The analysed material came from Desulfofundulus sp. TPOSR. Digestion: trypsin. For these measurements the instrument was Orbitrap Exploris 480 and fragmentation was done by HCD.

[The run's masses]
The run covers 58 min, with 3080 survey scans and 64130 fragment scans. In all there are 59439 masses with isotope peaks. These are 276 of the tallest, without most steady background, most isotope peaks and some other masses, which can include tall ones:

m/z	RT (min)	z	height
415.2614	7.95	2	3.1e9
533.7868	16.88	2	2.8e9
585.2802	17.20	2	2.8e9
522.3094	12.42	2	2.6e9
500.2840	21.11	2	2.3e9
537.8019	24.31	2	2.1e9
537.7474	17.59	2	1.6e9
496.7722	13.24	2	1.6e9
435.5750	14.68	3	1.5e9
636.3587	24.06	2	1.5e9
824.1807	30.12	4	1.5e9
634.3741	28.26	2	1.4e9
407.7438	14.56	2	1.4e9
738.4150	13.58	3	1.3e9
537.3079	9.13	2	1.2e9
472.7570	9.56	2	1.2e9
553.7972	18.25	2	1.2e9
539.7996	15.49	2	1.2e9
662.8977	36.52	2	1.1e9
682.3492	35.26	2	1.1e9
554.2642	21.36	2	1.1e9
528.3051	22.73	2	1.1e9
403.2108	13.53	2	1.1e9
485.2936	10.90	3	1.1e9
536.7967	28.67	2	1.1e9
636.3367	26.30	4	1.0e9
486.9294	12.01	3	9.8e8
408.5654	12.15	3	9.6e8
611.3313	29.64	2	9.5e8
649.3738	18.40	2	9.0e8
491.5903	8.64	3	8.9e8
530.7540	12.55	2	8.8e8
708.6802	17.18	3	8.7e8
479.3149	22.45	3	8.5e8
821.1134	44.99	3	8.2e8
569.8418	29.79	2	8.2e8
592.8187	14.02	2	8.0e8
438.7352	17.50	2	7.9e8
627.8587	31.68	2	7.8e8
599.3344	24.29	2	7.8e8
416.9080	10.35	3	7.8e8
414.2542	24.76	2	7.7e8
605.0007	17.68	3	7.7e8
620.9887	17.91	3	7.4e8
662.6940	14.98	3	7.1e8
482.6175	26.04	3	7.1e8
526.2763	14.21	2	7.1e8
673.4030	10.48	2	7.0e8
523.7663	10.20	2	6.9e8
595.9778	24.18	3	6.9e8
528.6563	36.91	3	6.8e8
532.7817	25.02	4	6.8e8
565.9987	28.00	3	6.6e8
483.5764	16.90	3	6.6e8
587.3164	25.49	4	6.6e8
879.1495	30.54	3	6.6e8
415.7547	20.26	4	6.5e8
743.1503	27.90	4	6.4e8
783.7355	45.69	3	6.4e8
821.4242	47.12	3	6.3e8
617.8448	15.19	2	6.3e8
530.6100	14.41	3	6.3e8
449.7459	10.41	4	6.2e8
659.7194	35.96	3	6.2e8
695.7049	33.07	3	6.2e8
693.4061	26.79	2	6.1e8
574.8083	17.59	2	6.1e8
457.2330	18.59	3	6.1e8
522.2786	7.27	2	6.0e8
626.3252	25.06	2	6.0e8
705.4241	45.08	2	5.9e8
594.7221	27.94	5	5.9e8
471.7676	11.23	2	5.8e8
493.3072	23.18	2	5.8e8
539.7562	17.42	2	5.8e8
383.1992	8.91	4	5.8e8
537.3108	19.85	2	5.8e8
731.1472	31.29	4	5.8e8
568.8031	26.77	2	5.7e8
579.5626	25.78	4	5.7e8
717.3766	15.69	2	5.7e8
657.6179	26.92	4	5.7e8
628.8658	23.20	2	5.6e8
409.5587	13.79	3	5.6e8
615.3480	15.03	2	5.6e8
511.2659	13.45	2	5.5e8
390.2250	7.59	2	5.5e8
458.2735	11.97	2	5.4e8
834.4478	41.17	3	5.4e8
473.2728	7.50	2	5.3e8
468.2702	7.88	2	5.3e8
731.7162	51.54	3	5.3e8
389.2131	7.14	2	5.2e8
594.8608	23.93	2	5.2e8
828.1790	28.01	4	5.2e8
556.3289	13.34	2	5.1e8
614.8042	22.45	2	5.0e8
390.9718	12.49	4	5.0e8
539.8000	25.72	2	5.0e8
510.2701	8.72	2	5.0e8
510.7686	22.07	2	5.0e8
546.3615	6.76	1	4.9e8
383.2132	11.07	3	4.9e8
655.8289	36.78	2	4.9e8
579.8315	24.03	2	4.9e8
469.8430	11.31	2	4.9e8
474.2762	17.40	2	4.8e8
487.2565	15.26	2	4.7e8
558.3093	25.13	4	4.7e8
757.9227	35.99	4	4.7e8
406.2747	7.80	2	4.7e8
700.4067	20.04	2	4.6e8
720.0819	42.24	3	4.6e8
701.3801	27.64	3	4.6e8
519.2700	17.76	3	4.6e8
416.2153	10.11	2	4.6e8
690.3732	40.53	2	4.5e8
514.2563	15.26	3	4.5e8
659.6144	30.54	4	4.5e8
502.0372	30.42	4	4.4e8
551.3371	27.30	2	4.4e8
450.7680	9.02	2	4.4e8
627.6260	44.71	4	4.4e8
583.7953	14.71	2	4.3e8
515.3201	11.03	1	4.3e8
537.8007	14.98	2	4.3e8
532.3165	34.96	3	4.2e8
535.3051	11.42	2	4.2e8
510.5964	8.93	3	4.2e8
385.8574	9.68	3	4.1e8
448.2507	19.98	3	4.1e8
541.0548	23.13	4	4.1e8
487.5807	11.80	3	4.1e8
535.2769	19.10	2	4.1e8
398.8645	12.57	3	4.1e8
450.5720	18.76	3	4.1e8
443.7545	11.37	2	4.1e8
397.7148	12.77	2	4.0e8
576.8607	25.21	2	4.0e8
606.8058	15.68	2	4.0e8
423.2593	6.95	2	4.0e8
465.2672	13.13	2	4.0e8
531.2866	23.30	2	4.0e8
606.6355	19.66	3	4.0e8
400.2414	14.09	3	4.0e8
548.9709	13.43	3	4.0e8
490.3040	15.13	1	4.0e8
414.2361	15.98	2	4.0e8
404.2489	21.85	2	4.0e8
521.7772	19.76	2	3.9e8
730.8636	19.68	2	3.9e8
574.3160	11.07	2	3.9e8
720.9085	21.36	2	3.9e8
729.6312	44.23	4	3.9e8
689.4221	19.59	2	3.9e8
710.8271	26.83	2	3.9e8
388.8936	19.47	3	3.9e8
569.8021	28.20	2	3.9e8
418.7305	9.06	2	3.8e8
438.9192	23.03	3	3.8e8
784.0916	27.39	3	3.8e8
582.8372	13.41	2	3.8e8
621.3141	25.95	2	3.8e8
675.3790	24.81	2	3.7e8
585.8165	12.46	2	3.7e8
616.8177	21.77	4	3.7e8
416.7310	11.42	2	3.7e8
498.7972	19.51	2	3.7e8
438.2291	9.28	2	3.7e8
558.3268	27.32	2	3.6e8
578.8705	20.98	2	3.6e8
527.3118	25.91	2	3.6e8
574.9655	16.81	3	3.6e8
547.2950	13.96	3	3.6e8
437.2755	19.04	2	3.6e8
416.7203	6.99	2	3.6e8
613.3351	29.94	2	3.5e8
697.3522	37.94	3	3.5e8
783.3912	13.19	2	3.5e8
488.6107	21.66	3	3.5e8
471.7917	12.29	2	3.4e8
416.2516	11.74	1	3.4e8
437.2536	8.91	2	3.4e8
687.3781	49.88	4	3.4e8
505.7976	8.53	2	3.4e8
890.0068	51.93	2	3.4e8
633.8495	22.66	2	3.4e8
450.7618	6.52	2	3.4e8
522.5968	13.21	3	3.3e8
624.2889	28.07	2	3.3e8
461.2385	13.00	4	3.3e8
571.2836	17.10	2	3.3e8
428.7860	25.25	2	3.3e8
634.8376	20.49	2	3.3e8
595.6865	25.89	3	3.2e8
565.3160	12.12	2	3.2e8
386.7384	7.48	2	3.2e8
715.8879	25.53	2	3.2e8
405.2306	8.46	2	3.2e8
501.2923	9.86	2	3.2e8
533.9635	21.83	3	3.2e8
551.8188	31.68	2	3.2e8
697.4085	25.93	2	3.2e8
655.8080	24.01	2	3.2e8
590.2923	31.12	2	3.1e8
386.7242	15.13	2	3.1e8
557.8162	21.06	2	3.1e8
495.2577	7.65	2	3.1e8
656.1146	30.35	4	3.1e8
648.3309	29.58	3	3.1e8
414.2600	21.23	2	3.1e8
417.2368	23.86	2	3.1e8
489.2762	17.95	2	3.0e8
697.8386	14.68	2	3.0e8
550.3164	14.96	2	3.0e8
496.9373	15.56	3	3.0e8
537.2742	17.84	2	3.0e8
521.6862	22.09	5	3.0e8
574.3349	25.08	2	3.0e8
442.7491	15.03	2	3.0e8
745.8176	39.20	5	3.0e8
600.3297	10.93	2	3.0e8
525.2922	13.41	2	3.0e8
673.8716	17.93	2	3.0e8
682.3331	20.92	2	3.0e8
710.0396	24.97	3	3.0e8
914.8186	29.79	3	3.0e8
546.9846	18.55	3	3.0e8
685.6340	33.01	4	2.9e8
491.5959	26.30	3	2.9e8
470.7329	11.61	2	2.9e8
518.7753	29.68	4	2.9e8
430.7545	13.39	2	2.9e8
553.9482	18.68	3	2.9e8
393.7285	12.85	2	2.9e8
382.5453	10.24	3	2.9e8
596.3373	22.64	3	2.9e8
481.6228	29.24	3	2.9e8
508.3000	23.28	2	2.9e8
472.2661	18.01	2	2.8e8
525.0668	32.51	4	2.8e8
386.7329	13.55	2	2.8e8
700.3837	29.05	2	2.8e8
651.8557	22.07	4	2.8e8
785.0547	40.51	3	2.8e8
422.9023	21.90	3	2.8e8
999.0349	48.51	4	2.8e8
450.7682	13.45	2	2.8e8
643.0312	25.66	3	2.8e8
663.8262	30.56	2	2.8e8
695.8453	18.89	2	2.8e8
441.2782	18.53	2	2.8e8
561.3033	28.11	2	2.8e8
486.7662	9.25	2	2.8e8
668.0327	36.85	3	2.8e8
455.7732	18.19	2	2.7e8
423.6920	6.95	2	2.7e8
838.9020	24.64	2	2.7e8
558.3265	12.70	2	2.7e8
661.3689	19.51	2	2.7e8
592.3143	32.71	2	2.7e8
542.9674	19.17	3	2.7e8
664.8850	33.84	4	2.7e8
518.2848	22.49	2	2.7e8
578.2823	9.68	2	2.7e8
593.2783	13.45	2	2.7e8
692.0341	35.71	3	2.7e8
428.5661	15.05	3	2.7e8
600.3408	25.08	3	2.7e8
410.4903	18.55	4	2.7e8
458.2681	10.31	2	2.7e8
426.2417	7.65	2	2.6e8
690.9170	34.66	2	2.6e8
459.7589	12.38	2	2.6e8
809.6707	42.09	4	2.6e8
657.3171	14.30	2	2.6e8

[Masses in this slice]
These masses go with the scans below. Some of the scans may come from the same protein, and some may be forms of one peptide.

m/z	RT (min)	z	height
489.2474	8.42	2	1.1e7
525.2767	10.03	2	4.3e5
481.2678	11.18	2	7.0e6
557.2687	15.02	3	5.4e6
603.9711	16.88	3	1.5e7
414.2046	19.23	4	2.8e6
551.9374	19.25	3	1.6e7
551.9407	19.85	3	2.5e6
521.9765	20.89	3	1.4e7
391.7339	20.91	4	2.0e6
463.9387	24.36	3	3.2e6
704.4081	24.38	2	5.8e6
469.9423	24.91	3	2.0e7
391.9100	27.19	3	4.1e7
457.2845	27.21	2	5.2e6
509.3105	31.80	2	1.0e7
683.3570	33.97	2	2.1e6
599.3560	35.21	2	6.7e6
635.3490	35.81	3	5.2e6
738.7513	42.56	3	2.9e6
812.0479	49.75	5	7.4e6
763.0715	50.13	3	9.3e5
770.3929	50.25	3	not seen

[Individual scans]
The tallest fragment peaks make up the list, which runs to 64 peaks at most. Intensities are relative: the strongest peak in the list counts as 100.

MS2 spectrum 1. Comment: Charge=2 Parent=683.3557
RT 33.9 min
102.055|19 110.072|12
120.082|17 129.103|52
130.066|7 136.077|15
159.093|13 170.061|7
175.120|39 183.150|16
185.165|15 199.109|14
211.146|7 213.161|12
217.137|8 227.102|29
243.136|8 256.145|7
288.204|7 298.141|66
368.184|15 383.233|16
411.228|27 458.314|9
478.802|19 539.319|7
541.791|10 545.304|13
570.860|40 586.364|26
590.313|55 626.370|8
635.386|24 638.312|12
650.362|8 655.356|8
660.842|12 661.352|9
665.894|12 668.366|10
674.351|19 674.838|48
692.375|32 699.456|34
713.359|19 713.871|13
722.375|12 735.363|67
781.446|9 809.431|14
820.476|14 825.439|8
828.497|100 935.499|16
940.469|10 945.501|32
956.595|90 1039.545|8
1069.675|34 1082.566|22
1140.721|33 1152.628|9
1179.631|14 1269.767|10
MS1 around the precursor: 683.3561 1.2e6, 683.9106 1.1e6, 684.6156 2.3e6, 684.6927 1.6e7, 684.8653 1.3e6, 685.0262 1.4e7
Marked peaks: 175.120 y(1), 545.304 y(5), 692.375 y(6), 820.476 y(7), 935.499 y(8), 1082.566 y(9), 541.791 y(9)++, 1179.631 y(10), 590.313 y(10)++, 256.145 a(2), 674.351 precursor-H2O++, 674.838 precursor-NH3++, 120.082 imm. F, 159.093 imm. W
Ranked matches:
1. WPFDKFALADR: 99%

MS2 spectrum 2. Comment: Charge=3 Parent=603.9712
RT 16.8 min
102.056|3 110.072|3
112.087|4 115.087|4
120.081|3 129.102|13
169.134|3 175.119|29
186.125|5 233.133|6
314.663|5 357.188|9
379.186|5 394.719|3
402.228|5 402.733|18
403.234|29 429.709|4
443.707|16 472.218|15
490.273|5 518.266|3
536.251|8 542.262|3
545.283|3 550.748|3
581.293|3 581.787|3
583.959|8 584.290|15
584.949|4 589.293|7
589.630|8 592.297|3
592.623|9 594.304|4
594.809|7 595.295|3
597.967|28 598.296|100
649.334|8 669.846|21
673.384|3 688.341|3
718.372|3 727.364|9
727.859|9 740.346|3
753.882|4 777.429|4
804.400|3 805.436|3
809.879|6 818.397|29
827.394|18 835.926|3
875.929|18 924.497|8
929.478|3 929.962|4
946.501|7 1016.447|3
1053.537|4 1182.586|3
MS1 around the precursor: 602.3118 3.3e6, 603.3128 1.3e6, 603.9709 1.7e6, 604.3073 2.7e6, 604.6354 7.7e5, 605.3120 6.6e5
Marked peaks: 175.119 y(1), 536.251 y(4), 649.334 y(5), 777.429 y(6), 924.497 y(7), 1053.537 y(8), 1182.586 y(9), 669.846 y(10)++, 727.364 y(11)++, 827.394 y(13)++, 357.188 b(3), 472.218 b(4), 314.663 b(5)++, 379.186 b(6)++, 443.707 b(7)++, 581.293 b(9)++, 688.341 b(11)++, 753.882 b(12)++, 818.397 b(13)++, 518.266 y(8)-H2O++, 740.346 b(6)-NH3, 1016.447 b(8)-NH3, 809.879 b(13)-NH3++, 597.967 precursor-H2O+++, 598.296 precursor-NH3+++, 102.056 imm. E, 112.087 imm. R-NH3, 120.081 imm. F, 727.859 y(11)++ 13C
Ranked matches:
1. RAEDREEFKLTMER: 99%

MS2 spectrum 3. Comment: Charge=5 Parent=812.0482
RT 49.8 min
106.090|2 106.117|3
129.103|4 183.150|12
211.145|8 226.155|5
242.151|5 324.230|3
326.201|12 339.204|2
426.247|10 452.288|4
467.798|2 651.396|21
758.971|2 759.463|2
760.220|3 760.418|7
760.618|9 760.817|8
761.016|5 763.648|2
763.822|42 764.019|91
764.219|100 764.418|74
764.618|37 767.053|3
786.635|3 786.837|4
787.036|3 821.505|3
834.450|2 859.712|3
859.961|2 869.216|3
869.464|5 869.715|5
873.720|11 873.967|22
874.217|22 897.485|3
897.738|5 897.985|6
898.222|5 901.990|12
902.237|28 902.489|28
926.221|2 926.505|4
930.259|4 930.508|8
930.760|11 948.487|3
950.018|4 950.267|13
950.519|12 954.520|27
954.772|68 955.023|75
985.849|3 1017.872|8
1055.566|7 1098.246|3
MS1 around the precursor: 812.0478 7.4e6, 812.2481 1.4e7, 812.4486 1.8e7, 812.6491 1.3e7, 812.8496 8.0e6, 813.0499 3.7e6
Marked peaks: 426.247 y(4), 651.396 y(6), 326.201 y(6)++, 821.505 y(8), 467.798 y(9)++, 763.822 y(34)^5, 242.151 b(3), 339.204 b(4), 1098.246 b(30)+++, 764.019 y(34)^5 13C, 764.219 y(34)^5 13C2, 764.418 y(34)^5 13C3
Ranked matches:
1. AGIPVLGTAVEDIDRAEDRERFDQLLIELGIPKPPGR: 60%

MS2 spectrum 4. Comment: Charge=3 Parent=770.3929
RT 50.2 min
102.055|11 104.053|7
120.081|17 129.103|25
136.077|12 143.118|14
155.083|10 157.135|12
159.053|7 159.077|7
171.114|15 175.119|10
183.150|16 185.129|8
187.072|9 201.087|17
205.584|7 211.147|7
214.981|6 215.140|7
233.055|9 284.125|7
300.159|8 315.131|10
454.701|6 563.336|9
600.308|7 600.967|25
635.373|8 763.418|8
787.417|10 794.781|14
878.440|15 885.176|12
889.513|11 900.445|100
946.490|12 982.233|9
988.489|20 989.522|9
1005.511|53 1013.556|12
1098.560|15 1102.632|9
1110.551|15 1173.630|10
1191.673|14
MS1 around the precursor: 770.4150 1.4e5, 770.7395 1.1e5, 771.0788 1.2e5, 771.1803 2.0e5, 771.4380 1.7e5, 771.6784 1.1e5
Marked peaks: 175.119 y(1), 563.336 y(5), 763.418 y(7), 878.440 y(8), 900.445 y(17)++, 1005.511 y(19)++, 1098.560 y(21)++, 171.114 b(2), 300.159 b(3), 143.118 a(2), 284.125 int. GEP, 102.055 imm. E, 120.081 imm. F
Ranked matches:
1. IGEPIPESTIVSSVDEAVAFAR + a sodium ion in place of a proton (+21.982 Da) (site open): 40%

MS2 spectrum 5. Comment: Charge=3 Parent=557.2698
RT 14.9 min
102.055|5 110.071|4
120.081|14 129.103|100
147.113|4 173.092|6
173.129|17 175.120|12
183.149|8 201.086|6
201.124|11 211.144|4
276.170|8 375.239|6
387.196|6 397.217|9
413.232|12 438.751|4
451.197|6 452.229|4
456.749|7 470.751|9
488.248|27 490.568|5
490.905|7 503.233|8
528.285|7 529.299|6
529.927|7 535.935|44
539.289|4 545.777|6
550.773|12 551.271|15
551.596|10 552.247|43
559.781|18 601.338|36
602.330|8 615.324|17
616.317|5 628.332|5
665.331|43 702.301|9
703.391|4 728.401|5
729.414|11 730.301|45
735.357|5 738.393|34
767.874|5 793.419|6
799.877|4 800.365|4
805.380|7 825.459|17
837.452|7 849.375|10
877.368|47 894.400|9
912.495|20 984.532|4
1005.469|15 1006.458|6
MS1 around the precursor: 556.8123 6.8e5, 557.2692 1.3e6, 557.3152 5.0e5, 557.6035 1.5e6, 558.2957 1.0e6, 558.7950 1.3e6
Marked peaks: 175.120 y(1), 451.197 y(3), 552.247 y(4), 665.331 y(5), 793.419 y(6), 397.217 y(6)++, 470.751 y(7)++, 452.229 y(10)+++, 735.357 y(11)++, 799.877 y(12)++, 201.086 b(2), 730.301 b(6), 877.368 b(7), 1005.469 b(8), 503.233 b(8)++, 559.781 b(9)++, 488.248 y(4)-CH4SO, 438.751 y(7)-CH4SO++, 767.874 y(12)-CH4SO++, 550.773 b(9)-H2O++, 173.092 a(2), 702.301 a(6), 849.375 a(7), 535.935 precursor-CH4SO+++, 551.271 precursor-H2O+++, 551.596 precursor-NH3+++, 102.055 imm. E, 120.081 imm. F
Ranked matches:
1. AEDREEFKLTM(ox)ER: 99%

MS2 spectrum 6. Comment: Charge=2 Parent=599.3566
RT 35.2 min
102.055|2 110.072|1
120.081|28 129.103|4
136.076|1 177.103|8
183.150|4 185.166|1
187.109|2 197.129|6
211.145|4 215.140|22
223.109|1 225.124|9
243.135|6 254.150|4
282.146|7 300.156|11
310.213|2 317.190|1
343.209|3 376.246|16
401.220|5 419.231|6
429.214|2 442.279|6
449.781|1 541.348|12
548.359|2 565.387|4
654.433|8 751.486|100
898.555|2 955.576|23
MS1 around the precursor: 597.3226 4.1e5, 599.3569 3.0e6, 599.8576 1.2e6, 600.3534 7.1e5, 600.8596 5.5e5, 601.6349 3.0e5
Marked peaks: 187.109 y(2), 343.209 y(3), 442.279 y(4), 541.348 y(5), 654.433 y(6), 751.486 y(7), 376.246 y(7)++, 898.555 y(8), 449.781 y(8)++, 955.576 y(9), 243.135 b(2), 300.156 b(3), 225.124 b(2)-H2O, 282.146 b(3)-H2O, 429.214 b(4)-H2O, 102.055 a(1), 215.140 a(2), 183.150 int. PL-CO, 211.145 int. PL, 310.213 int. PLV, 565.387 int. PLVVR, 120.081 imm. F
Ranked matches:
1. EIGFPLVVRPA: 99%

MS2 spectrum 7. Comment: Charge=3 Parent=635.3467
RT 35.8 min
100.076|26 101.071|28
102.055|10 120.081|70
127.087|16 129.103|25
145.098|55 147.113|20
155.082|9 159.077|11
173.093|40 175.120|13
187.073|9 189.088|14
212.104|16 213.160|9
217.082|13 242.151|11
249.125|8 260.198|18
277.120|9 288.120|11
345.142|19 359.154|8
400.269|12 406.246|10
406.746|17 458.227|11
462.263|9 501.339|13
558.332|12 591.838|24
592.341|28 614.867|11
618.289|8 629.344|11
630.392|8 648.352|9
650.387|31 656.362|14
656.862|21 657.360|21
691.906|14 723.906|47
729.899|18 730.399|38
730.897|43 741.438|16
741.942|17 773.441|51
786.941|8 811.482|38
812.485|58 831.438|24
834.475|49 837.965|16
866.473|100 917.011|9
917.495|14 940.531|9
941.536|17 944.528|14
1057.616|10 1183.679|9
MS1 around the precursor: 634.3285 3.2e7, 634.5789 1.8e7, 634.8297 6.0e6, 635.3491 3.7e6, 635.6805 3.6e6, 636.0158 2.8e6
Marked peaks: 147.113 y(1), 260.198 y(2), 501.339 y(5), 630.392 y(6), 558.332 y(10)++, 614.867 y(11)++, 650.387 y(12)++, 723.906 y(13)++, 773.441 y(14)++, 837.965 y(15)++, 866.473 y(16)++, 917.011 y(17)++, 173.093 b(2), 359.154 b(4), 458.227 b(5), 129.103 y(1)-H2O, 691.906 y(13)-CH4SO++, 741.438 y(14)-CH4SO++, 834.475 y(16)-CH4SO++, 155.082 b(2)-H2O, 212.104 b(3)-H2O, 145.098 a(2), 629.344 precursor-H2O+++, 242.151 int. GAL, 288.120 int. TGE, 102.055 imm. E, 741.942 y(14)-CH4SO++ 13C
Ranked matches:
1. ATGEVM(ox)AIDRTLEGALLK: 99%

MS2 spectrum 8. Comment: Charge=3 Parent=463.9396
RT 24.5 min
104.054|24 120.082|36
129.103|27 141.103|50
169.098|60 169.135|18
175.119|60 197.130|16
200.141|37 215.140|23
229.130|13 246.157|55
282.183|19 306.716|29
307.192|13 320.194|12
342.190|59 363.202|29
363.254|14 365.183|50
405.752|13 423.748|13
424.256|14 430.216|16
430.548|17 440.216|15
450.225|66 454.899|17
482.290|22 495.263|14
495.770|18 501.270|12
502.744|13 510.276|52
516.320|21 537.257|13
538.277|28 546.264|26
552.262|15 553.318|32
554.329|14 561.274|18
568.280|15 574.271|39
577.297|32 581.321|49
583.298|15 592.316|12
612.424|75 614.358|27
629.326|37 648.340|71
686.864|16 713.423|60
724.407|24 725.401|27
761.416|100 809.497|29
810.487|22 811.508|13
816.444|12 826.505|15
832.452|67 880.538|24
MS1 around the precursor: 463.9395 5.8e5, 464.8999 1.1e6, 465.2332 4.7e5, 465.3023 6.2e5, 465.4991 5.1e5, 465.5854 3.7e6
Marked peaks: 175.119 y(1), 516.320 y(4), 307.192 y(5)++, 809.497 y(7), 880.538 y(8), 553.318 y(11)++, 342.190 b(3), 510.276 b(5), 581.321 b(6), 495.263 b(10)++, 482.290 a(5)
Ranked matches:
1. RQGPAALT(-h2o)PDLLR: 85%

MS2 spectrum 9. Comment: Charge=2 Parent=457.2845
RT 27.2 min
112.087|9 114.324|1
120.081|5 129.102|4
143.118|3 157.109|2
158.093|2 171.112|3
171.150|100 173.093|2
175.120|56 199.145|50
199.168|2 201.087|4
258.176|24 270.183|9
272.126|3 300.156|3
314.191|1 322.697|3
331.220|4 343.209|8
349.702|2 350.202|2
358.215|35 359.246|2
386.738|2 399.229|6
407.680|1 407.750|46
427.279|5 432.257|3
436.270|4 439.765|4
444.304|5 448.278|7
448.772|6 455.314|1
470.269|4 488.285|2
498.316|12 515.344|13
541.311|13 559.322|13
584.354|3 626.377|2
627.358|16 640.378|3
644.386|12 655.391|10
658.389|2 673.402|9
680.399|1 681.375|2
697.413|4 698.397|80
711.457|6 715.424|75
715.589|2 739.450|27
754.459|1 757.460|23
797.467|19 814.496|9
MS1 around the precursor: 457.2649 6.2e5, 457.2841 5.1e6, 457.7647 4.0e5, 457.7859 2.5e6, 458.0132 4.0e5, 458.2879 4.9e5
Marked peaks: 175.120 y(1), 331.220 y(2), 444.304 y(3), 515.344 y(4), 258.176 y(4)++, 644.386 y(5), 322.697 y(5)++, 715.424 y(6), 358.215 y(6)++, 814.496 y(7), 407.750 y(7)++, 199.145 b(2), 270.183 b(3), 399.229 b(4), 739.450 b(7), 157.109 y(1)-H2O, 158.093 y(1)-NH3, 427.279 y(3)-NH3, 498.316 y(4)-NH3, 626.377 y(5)-H2O, 627.358 y(5)-NH3, 697.413 y(6)-H2O, 698.397 y(6)-NH3, 349.702 y(6)-NH3++, 797.467 y(7)-NH3, 171.150 a(2), 711.457 a(7), 448.278 precursor-H2O++, 448.772 precursor-NH3++, 143.118 int. VA-CO, 171.112 int. VA, 173.093 int. AE-CO, 201.087 int. AE, 272.126 int. AEA, 300.156 int. VAE, 112.087 imm. R-NH3
Ranked matches:
1. VVAEALRR: 99%

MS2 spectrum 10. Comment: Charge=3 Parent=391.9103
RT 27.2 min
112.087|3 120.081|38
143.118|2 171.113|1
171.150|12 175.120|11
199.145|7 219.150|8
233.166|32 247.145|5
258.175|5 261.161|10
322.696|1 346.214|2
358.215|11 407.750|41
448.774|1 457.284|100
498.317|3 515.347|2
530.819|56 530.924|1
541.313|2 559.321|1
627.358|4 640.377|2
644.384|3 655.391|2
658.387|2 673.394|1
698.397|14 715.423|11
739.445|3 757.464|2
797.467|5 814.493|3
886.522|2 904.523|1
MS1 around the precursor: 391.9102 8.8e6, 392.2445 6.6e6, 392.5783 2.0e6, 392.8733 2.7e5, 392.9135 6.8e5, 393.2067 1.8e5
Compared with scan 9, this peptide measures about 260.15 Da heavier. The two peak together, so the shorter may have broken off the longer in the ion source. Shared peaks include scan 9's y(4), y(4)++, y(5), y(5)++, y(6), y(6)++, y(7) and y(7)++.
Marked peaks: 175.120 y(1), 515.347 y(4), 258.175 y(4)++, 644.384 y(5), 322.696 y(5)++, 715.423 y(6), 358.215 y(6)++, 814.493 y(7), 407.750 y(7)++, 457.284 y(8)++, 530.819 y(9)++, 261.161 b(2), 498.317 y(4)-NH3, 627.358 y(5)-NH3, 698.397 y(6)-NH3, 797.467 y(7)-NH3, 448.774 y(8)-NH3++, 233.166 a(2), 143.118 int. VA-CO, 171.113 int. VA, 171.150 int. VV-CO, 199.145 int. VV, 219.150 int. FV-CO, 247.145 int. FV, 346.214 int. FVV, 112.087 imm. R-NH3, 120.081 imm. F
Ranked matches:
1. LFVVAEALRR: 99%

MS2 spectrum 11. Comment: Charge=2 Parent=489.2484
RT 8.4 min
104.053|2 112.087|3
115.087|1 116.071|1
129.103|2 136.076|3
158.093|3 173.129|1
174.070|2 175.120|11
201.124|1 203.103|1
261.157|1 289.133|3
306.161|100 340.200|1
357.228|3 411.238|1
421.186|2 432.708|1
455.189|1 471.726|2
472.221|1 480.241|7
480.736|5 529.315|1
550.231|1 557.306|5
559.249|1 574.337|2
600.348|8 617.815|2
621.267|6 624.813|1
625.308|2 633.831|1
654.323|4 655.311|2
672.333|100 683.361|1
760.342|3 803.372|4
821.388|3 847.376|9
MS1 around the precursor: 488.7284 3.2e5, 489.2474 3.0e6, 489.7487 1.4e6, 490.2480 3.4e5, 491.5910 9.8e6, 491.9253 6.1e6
Marked peaks: 175.120 y(1), 306.161 y(2), 421.186 y(3), 550.231 y(4), 621.267 y(5), 432.708 y(7)++, 201.124 b(2), 357.228 b(3), 557.306 b(5), 672.333 b(6), 803.372 b(7), 158.093 y(1)-NH3, 289.133 y(2)-NH3, 760.342 y(6)-NH3, 847.376 y(7)-NH3, 340.200 b(3)-NH3, 411.238 b(4)-NH3, 654.323 b(6)-H2O, 655.311 b(6)-NH3, 173.129 a(2), 480.241 precursor-H2O++, 480.736 precursor-NH3++, 104.053 imm. M, 112.087 imm. R-NH3
Ranked matches:
1. LSRAEDMR: 99%

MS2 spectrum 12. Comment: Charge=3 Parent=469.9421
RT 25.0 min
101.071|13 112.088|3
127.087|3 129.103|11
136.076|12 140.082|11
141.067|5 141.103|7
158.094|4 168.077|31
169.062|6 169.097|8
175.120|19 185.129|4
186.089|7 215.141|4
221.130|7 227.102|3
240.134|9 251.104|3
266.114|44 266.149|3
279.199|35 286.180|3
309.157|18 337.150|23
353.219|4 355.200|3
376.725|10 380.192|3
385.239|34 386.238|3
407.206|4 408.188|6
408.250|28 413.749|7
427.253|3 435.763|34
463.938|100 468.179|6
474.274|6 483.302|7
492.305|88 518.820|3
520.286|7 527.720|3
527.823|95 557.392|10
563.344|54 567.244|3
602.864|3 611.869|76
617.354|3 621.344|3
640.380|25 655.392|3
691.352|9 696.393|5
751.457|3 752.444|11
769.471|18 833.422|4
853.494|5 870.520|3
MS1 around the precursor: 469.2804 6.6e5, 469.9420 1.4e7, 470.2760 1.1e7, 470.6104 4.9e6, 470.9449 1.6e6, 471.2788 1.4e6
Marked peaks: 175.120 y(1), 557.392 y(4), 279.199 y(4)++, 769.471 y(6), 385.239 y(6)++, 870.520 y(7), 435.763 y(7)++, 492.305 y(8)++, 527.823 y(9)++, 563.344 y(10)++, 611.869 y(11)++, 408.250 y(11)+++, 640.380 y(12)++, 186.089 b(2), 617.354 b(12)++, 655.392 y(5)-NH3, 751.457 y(6)-H2O, 752.444 y(6)-NH3, 376.725 y(6)-NH3++, 853.494 y(7)-NH3, 427.253 y(7)-NH3++, 483.302 y(8)-H2O++, 518.820 y(9)-H2O++, 602.864 y(11)-H2O++, 168.077 b(2)-H2O, 169.062 b(2)-NH3, 266.114 b(3)-NH3, 337.150 b(4)-NH3, 407.206 b(5)-H2O, 408.188 b(5)-NH3, 520.286 b(6)-H2O, 621.344 b(7)-H2O, 833.422 b(9)-H2O, 101.071 a(1), 158.094 a(2), 463.938 precursor-H2O+++, 141.103 int. PA-CO, 169.097 int. PA, 185.129 int. AL, 215.141 int. LT, 240.134 int. PAA, 286.180 int. ALT, 353.219 int. PAAL, 112.088 imm. R-NH3
Ranked matches:
1. QGPAALTPDLLRR: 99%

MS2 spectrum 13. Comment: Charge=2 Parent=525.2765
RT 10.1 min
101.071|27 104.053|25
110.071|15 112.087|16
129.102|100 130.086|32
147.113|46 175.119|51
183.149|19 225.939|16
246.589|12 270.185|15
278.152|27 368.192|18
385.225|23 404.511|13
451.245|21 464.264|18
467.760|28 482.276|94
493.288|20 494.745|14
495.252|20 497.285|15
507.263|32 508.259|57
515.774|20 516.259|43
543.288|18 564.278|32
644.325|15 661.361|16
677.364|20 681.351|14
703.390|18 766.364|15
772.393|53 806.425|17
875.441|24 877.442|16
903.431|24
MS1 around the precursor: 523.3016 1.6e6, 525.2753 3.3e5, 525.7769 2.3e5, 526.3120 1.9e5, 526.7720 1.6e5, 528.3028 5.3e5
Marked peaks: 147.113 y(1), 278.152 y(2), 507.263 y(4), 564.278 y(5), 677.364 y(6), 467.760 y(8)++, 543.288 b(5), 772.393 b(7), 903.431 b(8), 129.102 y(1)-H2O, 130.086 y(1)-NH3, 875.441 a(8), 101.071 imm. Q, 104.053 imm. M, 112.087 imm. R-NH3
Ranked matches:
1. DRTLGTQMK: 99%

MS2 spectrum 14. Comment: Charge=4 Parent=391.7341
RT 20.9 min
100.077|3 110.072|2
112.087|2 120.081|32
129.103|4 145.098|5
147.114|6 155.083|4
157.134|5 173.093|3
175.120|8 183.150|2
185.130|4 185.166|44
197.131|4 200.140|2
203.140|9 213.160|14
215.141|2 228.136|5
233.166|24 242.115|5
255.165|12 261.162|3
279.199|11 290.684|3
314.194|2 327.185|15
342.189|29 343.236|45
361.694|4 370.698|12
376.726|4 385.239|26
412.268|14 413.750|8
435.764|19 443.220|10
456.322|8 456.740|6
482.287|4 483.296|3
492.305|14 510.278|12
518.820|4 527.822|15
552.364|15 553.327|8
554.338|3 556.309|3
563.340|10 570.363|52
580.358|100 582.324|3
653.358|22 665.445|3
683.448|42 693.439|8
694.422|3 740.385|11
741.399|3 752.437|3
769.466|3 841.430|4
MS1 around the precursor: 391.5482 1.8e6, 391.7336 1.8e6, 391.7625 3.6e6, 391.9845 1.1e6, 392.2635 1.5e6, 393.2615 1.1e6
Relative to scan 12, the neutral mass is about 156.10 Da heavier. The peaks in common include that scan's y(1), y(4)++, y(6), y(6)++, y(7)++, y(8)++, y(9)++ and y(10)++. Shifted by that mass: that scan's b(2) to 342.189 (b(3) here).
Marked peaks: 175.120 y(1), 279.199 y(4)++, 769.466 y(6), 385.239 y(6)++, 435.764 y(7)++, 492.305 y(8)++, 527.822 y(9)++, 563.340 y(10)++, 342.189 b(3), 510.278 b(5), 752.437 y(6)-NH3, 376.726 y(6)-NH3++, 483.296 y(8)-H2O++, 518.820 y(9)-H2O++, 554.338 y(10)-H2O++, 314.194 a(3), 482.287 a(5), 112.087 imm. R-NH3
Ranked matches:
1. RQGPAALTPDLLRR: 99%

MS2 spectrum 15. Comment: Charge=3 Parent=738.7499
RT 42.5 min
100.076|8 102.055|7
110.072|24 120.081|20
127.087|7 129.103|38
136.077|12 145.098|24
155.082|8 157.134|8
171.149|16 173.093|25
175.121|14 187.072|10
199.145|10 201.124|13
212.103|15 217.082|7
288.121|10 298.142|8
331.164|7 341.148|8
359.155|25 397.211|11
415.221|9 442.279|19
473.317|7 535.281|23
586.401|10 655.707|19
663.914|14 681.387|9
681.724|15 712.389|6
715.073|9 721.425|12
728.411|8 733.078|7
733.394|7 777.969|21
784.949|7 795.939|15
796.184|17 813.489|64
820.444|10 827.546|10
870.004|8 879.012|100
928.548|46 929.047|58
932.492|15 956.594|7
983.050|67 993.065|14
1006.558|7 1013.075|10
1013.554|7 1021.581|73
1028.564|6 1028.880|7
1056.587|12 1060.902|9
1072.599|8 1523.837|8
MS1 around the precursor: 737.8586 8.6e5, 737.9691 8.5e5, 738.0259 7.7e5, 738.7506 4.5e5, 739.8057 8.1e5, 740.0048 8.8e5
Against scan 7, the neutral mass is about 310.21 Da heavier. The peaks in common include scan 7's b(2) and b(4). Moved by the same mass, divided by the ion's charge: scan 7's y(13)++ to 879.012 (y(16)++ here), y(14)++ to 928.548 (y(17)++ here), y(15)++ to 993.065 (y(18)++ here), y(16)++ to 1021.581 (y(19)++ here).
Marked peaks: 175.121 y(1), 473.317 y(4), 586.401 y(5), 827.546 y(8), 956.594 y(9), 663.914 y(12)++, 721.425 y(13)++, 777.969 y(14)++, 813.489 y(15)++, 879.012 y(16)++, 928.548 y(17)++, 993.065 y(18)++, 1021.581 y(19)++, 681.387 y(19)+++, 715.073 y(20)+++, 173.093 b(2), 359.155 b(4), 870.004 y(16)-H2O++, 1013.075 y(19)-NH3++, 155.082 b(2)-H2O, 212.103 b(3)-H2O, 341.148 b(4)-H2O, 145.098 a(2), 331.164 a(4), 733.078 precursor-NH3+++, 187.072 int. GE, 288.121 int. TGE, 102.055 imm. E, 681.724 y(19)+++ 13C, 929.047 y(17)++ 13C
Ranked matches:
1. ATGEVMAIDRTLEGALLKAVR: 99%

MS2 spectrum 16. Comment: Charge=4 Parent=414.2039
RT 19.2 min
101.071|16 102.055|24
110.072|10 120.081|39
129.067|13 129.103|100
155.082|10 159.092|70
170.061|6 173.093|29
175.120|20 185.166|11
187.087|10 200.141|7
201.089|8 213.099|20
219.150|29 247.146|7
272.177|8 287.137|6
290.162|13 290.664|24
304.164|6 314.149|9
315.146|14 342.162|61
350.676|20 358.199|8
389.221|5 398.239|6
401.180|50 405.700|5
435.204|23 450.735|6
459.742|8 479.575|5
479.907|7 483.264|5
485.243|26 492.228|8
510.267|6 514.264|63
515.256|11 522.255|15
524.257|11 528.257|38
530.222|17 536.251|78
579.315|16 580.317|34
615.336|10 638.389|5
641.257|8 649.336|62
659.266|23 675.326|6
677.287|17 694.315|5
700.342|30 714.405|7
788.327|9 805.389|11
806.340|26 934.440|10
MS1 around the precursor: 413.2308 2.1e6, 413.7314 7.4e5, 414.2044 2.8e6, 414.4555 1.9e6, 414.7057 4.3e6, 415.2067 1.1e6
Relative to scan 5, the neutral mass is about 16.00 Da lighter. The peaks in common include scan 5's b(2) and y(1). Moved by the same mass, divided by the ion's charge: scan 5's y(3) to 435.204, y(4) to 536.251, y(5) to 649.336, y(6)++ to 389.221.
Marked peaks: 175.120 y(1), 304.164 y(2), 435.204 y(3), 536.251 y(4), 649.336 y(5), 389.221 y(6)++, 485.243 y(11)+++, 528.257 y(12)+++, 201.089 b(2), 287.137 y(2)-NH3, 173.093 a(2), 401.180 int. EDR, 530.222 int. EDRE, 102.055 imm. E, 120.081 imm. F
Ranked matches:
1. AEDREEFKLTMER: 99%

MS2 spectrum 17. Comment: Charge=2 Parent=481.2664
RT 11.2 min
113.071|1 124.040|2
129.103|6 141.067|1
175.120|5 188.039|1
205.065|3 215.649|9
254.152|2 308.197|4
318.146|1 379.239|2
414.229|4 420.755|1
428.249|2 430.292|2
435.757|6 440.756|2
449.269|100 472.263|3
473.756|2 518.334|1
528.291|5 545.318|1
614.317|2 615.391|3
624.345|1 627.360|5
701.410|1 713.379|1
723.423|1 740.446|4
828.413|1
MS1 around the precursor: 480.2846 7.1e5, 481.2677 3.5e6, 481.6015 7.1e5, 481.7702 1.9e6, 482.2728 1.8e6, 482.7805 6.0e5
Marked peaks: 175.120 y(1), 430.292 y(3), 545.318 y(4), 379.239 y(6)++, 205.065 b(2), 318.146 b(3), 528.291 y(4)-NH3, 627.360 y(5)-NH3, 740.446 y(6)-NH3, 141.067 b(2)-CH4SO, 254.152 b(3)-CH4SO, 624.345 b(6)-CH4SO, 449.269 precursor-CH4SO++, 472.263 precursor-H2O++
Ranked matches:
1. GM(ox)LVDRVR: 99%

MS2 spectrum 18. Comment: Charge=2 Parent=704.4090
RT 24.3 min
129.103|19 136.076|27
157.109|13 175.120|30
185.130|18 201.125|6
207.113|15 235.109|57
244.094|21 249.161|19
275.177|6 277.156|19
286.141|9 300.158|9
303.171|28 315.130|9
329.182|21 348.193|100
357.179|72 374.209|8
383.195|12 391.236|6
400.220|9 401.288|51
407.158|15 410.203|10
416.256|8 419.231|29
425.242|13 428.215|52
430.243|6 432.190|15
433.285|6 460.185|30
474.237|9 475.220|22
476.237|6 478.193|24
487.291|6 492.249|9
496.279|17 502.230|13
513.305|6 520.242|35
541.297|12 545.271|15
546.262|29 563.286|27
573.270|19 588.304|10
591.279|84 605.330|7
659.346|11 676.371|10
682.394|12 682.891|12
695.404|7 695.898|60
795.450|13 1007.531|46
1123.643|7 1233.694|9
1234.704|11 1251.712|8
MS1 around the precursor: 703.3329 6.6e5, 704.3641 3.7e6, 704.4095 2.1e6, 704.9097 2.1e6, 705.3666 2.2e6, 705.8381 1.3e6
Marked peaks: 175.120 y(1), 401.288 y(3), 1123.643 y(11), 1251.712 y(12), 795.450 b(8), 1007.531 b(10), 1233.694 b(12), 157.109 y(1)-H2O, 695.404 precursor-H2O++, 695.898 precursor-NH3++, 1234.704 b(12) 13C
Ranked matches:
1. RQGPAALTPDLLR: 90%

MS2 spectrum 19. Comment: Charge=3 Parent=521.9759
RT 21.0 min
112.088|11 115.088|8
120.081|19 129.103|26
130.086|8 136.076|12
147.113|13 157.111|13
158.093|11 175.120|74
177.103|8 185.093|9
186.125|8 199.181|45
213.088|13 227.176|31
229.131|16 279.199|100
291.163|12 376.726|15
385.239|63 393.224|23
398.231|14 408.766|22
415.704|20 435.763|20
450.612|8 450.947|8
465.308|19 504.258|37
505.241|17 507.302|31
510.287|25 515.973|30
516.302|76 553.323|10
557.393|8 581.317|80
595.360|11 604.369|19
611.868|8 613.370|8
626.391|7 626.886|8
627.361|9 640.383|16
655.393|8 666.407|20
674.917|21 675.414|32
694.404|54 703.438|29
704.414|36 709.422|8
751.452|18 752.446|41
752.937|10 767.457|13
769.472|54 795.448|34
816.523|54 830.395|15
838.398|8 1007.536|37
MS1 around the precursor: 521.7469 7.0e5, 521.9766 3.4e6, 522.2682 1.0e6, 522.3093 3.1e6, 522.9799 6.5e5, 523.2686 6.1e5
The same neutral mass as scan 14, at another charge and at about the same time. Recurring here: scan 14's b(5), y(1), y(4)++, y(6), y(6)++ and y(7)++.
Marked peaks: 175.120 y(1), 557.393 y(4), 279.199 y(4)++, 769.472 y(6), 385.239 y(6)++, 435.763 y(7)++, 611.868 y(11)++, 640.383 y(12)++, 704.414 y(13)++, 510.287 b(5), 581.317 b(6), 291.163 b(6)++, 694.404 b(7), 795.448 b(8), 398.231 b(8)++, 1007.536 b(10), 157.111 y(1)-H2O, 158.093 y(1)-NH3, 655.393 y(5)-NH3, 751.452 y(6)-H2O, 752.446 y(6)-NH3, 376.726 y(6)-NH3++, 553.323 a(6), 666.407 a(7), 767.457 a(8), 515.973 precursor-H2O+++, 516.302 precursor-NH3+++, 185.093 int. PD-CO, 199.181 int. LL-CO, 213.088 int. PD, 227.176 int. LL, 595.360 int. PDLLR, 112.088 imm. R-NH3
Ranked matches:
1. RQGPAALTPDLLRR: 99%

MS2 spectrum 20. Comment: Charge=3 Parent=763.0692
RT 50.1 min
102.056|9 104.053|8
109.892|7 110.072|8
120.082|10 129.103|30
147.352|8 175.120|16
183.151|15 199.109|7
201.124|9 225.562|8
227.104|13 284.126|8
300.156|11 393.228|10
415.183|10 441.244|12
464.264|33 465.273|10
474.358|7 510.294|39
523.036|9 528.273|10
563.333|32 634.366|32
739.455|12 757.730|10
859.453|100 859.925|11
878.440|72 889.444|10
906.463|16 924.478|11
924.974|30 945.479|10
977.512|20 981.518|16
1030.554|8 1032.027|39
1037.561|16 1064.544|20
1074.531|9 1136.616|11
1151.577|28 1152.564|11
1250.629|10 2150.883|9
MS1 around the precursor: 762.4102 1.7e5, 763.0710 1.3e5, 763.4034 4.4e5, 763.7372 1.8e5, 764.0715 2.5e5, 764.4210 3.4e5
Marked peaks: 175.120 y(1), 393.228 y(3), 464.264 y(4), 563.333 y(5), 634.366 y(6), 878.440 y(8), 977.512 y(9), 1064.544 y(10), 1151.577 y(11), 1250.629 y(12), 889.444 y(17)++, 300.156 b(3), 510.294 b(5), 924.478 b(9), 1037.561 b(10), 1136.616 b(11), 906.463 b(9)-H2O, 199.109 int. EP-CO, 227.104 int. EP, 284.126 int. GEP, 415.183 int. PEST, 528.273 int. PESTI, 102.056 imm. E, 120.082 imm. F
Ranked matches:
1. IGEPIPESTIVSSVDEAVAFAR: 99%

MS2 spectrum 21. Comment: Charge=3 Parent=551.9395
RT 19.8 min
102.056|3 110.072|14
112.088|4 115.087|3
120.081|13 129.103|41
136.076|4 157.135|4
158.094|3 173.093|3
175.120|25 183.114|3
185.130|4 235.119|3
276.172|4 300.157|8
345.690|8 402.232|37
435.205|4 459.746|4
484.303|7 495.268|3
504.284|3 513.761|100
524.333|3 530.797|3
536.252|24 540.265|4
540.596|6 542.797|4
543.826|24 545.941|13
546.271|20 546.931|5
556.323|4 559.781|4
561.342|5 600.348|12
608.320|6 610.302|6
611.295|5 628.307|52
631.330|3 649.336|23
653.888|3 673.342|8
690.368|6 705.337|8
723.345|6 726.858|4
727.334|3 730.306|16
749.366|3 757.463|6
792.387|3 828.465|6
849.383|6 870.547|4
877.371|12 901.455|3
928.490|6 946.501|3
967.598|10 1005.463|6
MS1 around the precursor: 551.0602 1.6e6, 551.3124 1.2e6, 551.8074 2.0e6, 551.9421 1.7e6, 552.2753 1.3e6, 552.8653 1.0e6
Same neutral mass as scan 16, at another charge. Recurring here: scan 16's y(1), y(3), y(4) and y(5).
Marked peaks: 175.120 y(1), 435.205 y(3), 536.252 y(4), 649.336 y(5), 730.306 b(6), 877.371 b(7), 1005.463 b(8), 559.781 b(9)++, 610.302 b(10)++, 158.094 y(1)-NH3, 631.330 y(5)-H2O, 173.093 a(2), 545.941 precursor-H2O+++, 102.056 imm. E, 112.088 imm. R-NH3, 120.081 imm. F, 546.271 precursor-H2O+++ 13C
Ranked matches:
1. AEDREEFKLTMER: 99%

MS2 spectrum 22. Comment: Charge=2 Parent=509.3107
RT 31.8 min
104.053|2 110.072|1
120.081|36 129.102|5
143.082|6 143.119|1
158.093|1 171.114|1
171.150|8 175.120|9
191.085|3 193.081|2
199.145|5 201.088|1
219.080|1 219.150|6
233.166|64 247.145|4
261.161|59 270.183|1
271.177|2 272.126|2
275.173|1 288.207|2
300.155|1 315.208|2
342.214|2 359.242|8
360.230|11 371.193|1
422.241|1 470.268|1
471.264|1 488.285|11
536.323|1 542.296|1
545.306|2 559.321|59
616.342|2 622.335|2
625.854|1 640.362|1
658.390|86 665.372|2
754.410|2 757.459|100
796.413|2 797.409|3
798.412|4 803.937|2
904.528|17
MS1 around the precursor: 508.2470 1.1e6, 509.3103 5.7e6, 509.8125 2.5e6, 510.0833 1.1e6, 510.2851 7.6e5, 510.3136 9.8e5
Relative to scan 10, the neutral mass is about 156.10 Da lighter. The peaks in common include that scan's b(2) and y(1). Moved by the same mass: that scan's y(4) to 359.242 (y(3) here), y(5) to 488.285 (y(4) here), y(6) to 559.321 (y(5) here), y(7) to 658.390 (y(6) here).
Marked peaks: 175.120 y(1), 288.207 y(2), 359.242 y(3), 488.285 y(4), 559.321 y(5), 658.390 y(6), 757.459 y(7), 904.528 y(8), 261.161 b(2), 360.230 b(3), 158.093 y(1)-NH3, 271.177 y(2)-NH3, 542.296 y(5)-NH3, 233.166 a(2), 143.119 int. VA-CO, 171.114 int. VA, 171.150 int. VV-CO, 199.145 int. VV, 201.088 int. AE, 219.150 int. FV-CO, 247.145 int. FV, 270.183 int. VVA, 272.126 int. AEA, 300.155 int. VAE, 371.193 int. VAEA, 120.081 imm. F
Ranked matches:
1. LFVVAEALR: 99%

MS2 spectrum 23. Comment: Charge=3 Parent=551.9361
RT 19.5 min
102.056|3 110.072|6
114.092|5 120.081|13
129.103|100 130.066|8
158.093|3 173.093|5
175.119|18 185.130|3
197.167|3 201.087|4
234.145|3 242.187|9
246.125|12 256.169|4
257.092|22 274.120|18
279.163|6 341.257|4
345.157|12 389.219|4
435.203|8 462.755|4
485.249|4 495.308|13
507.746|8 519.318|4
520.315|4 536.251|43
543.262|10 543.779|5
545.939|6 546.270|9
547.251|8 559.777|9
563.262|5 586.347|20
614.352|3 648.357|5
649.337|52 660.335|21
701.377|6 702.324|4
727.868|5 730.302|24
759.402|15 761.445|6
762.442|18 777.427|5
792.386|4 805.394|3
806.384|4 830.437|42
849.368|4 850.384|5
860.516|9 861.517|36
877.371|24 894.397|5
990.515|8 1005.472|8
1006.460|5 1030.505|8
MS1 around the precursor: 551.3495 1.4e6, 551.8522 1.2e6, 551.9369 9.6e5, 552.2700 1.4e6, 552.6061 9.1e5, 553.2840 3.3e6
Same neutral mass as scan 16, at another charge and at about the same time. Shared peaks include that scan's b(2), y(1), y(3), y(4), y(5) and y(6)++.
Marked peaks: 175.119 y(1), 435.203 y(3), 536.251 y(4), 649.337 y(5), 777.427 y(6), 389.219 y(6)++, 462.755 y(7)++, 201.087 b(2), 730.302 b(6), 877.371 b(7), 1005.472 b(8), 559.777 b(9)++, 158.093 y(1)-NH3, 173.093 a(2), 102.056 imm. E, 120.081 imm. F
Ranked matches:
1. AEDREEFKLTMER: 99%
Further peaks fit a co-eluting peptide: LKVLEATLSK (2+, m/z 551.35): 234.145 y(2), 242.187 b(2), 341.257 b(3), 519.318 y(5), 648.357 y(6), 761.445 y(7), 860.516 y(8)

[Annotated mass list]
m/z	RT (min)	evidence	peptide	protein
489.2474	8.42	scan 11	LSRAEDMR	carB
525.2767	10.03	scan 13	DRTLGTQMK	carB
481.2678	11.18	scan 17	GM(ox)LVDRVR	carB
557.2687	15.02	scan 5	AEDREEFKLTM(ox)ER	carB
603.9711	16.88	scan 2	RAEDREEFKLTMER	carB
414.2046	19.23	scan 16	AEDREEFKLTMER	carB
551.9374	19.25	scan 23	AEDREEFKLTMER	carB
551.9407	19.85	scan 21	AEDREEFKLTMER	carB
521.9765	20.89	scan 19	RQGPAALTPDLLRR	carB
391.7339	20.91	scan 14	RQGPAALTPDLLRR	carB
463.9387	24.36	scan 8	RQGPAALT(-h2o)PDLLR	carB
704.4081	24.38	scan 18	RQGPAALTPDLLR	carB
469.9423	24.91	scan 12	QGPAALTPDLLRR	carB
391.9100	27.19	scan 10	LFVVAEALRR	carB
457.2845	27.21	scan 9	VVAEALRR	carB
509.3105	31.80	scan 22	LFVVAEALR	carB
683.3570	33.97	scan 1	WPFDKFALADR	carB
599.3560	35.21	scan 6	EIGFPLVVRPA	carB
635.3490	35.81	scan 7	ATGEVM(ox)AIDRTLEGALLK	carB
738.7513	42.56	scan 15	ATGEVMAIDRTLEGALLKAVR	carB
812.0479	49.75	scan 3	AGIPVLGTAVEDIDRAEDRERFDQLLIELGIPKPPGR (uncertain)	a variant or close relative of carB, if the peptide is right
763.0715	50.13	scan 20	IGEPIPESTIVSSVDEAVAFAR	carB
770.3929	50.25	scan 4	IGEPIPESTIVSSVDEAVAFAR plus a sodium ion in place of a proton (+21.982 Da), site not determined (only a guess)	carB, if the peptide is right

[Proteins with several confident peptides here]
- Scans 1, 2, 5, 6, 7, 8, 9, 10, 11, 12, 13, 14, 15, 16, 17, 18, 19, 20, 21, 22 and 23: 16 peptides of Carbamoyl phosphate synthase large chain (carB, A0A1M6BTE4, Desulfofundulus thermosubterraneus). These scans cover residues 123-169, 358-396, 422-447 and 472-485 of its 1071 residues. Scans 3 and 4 may belong here too.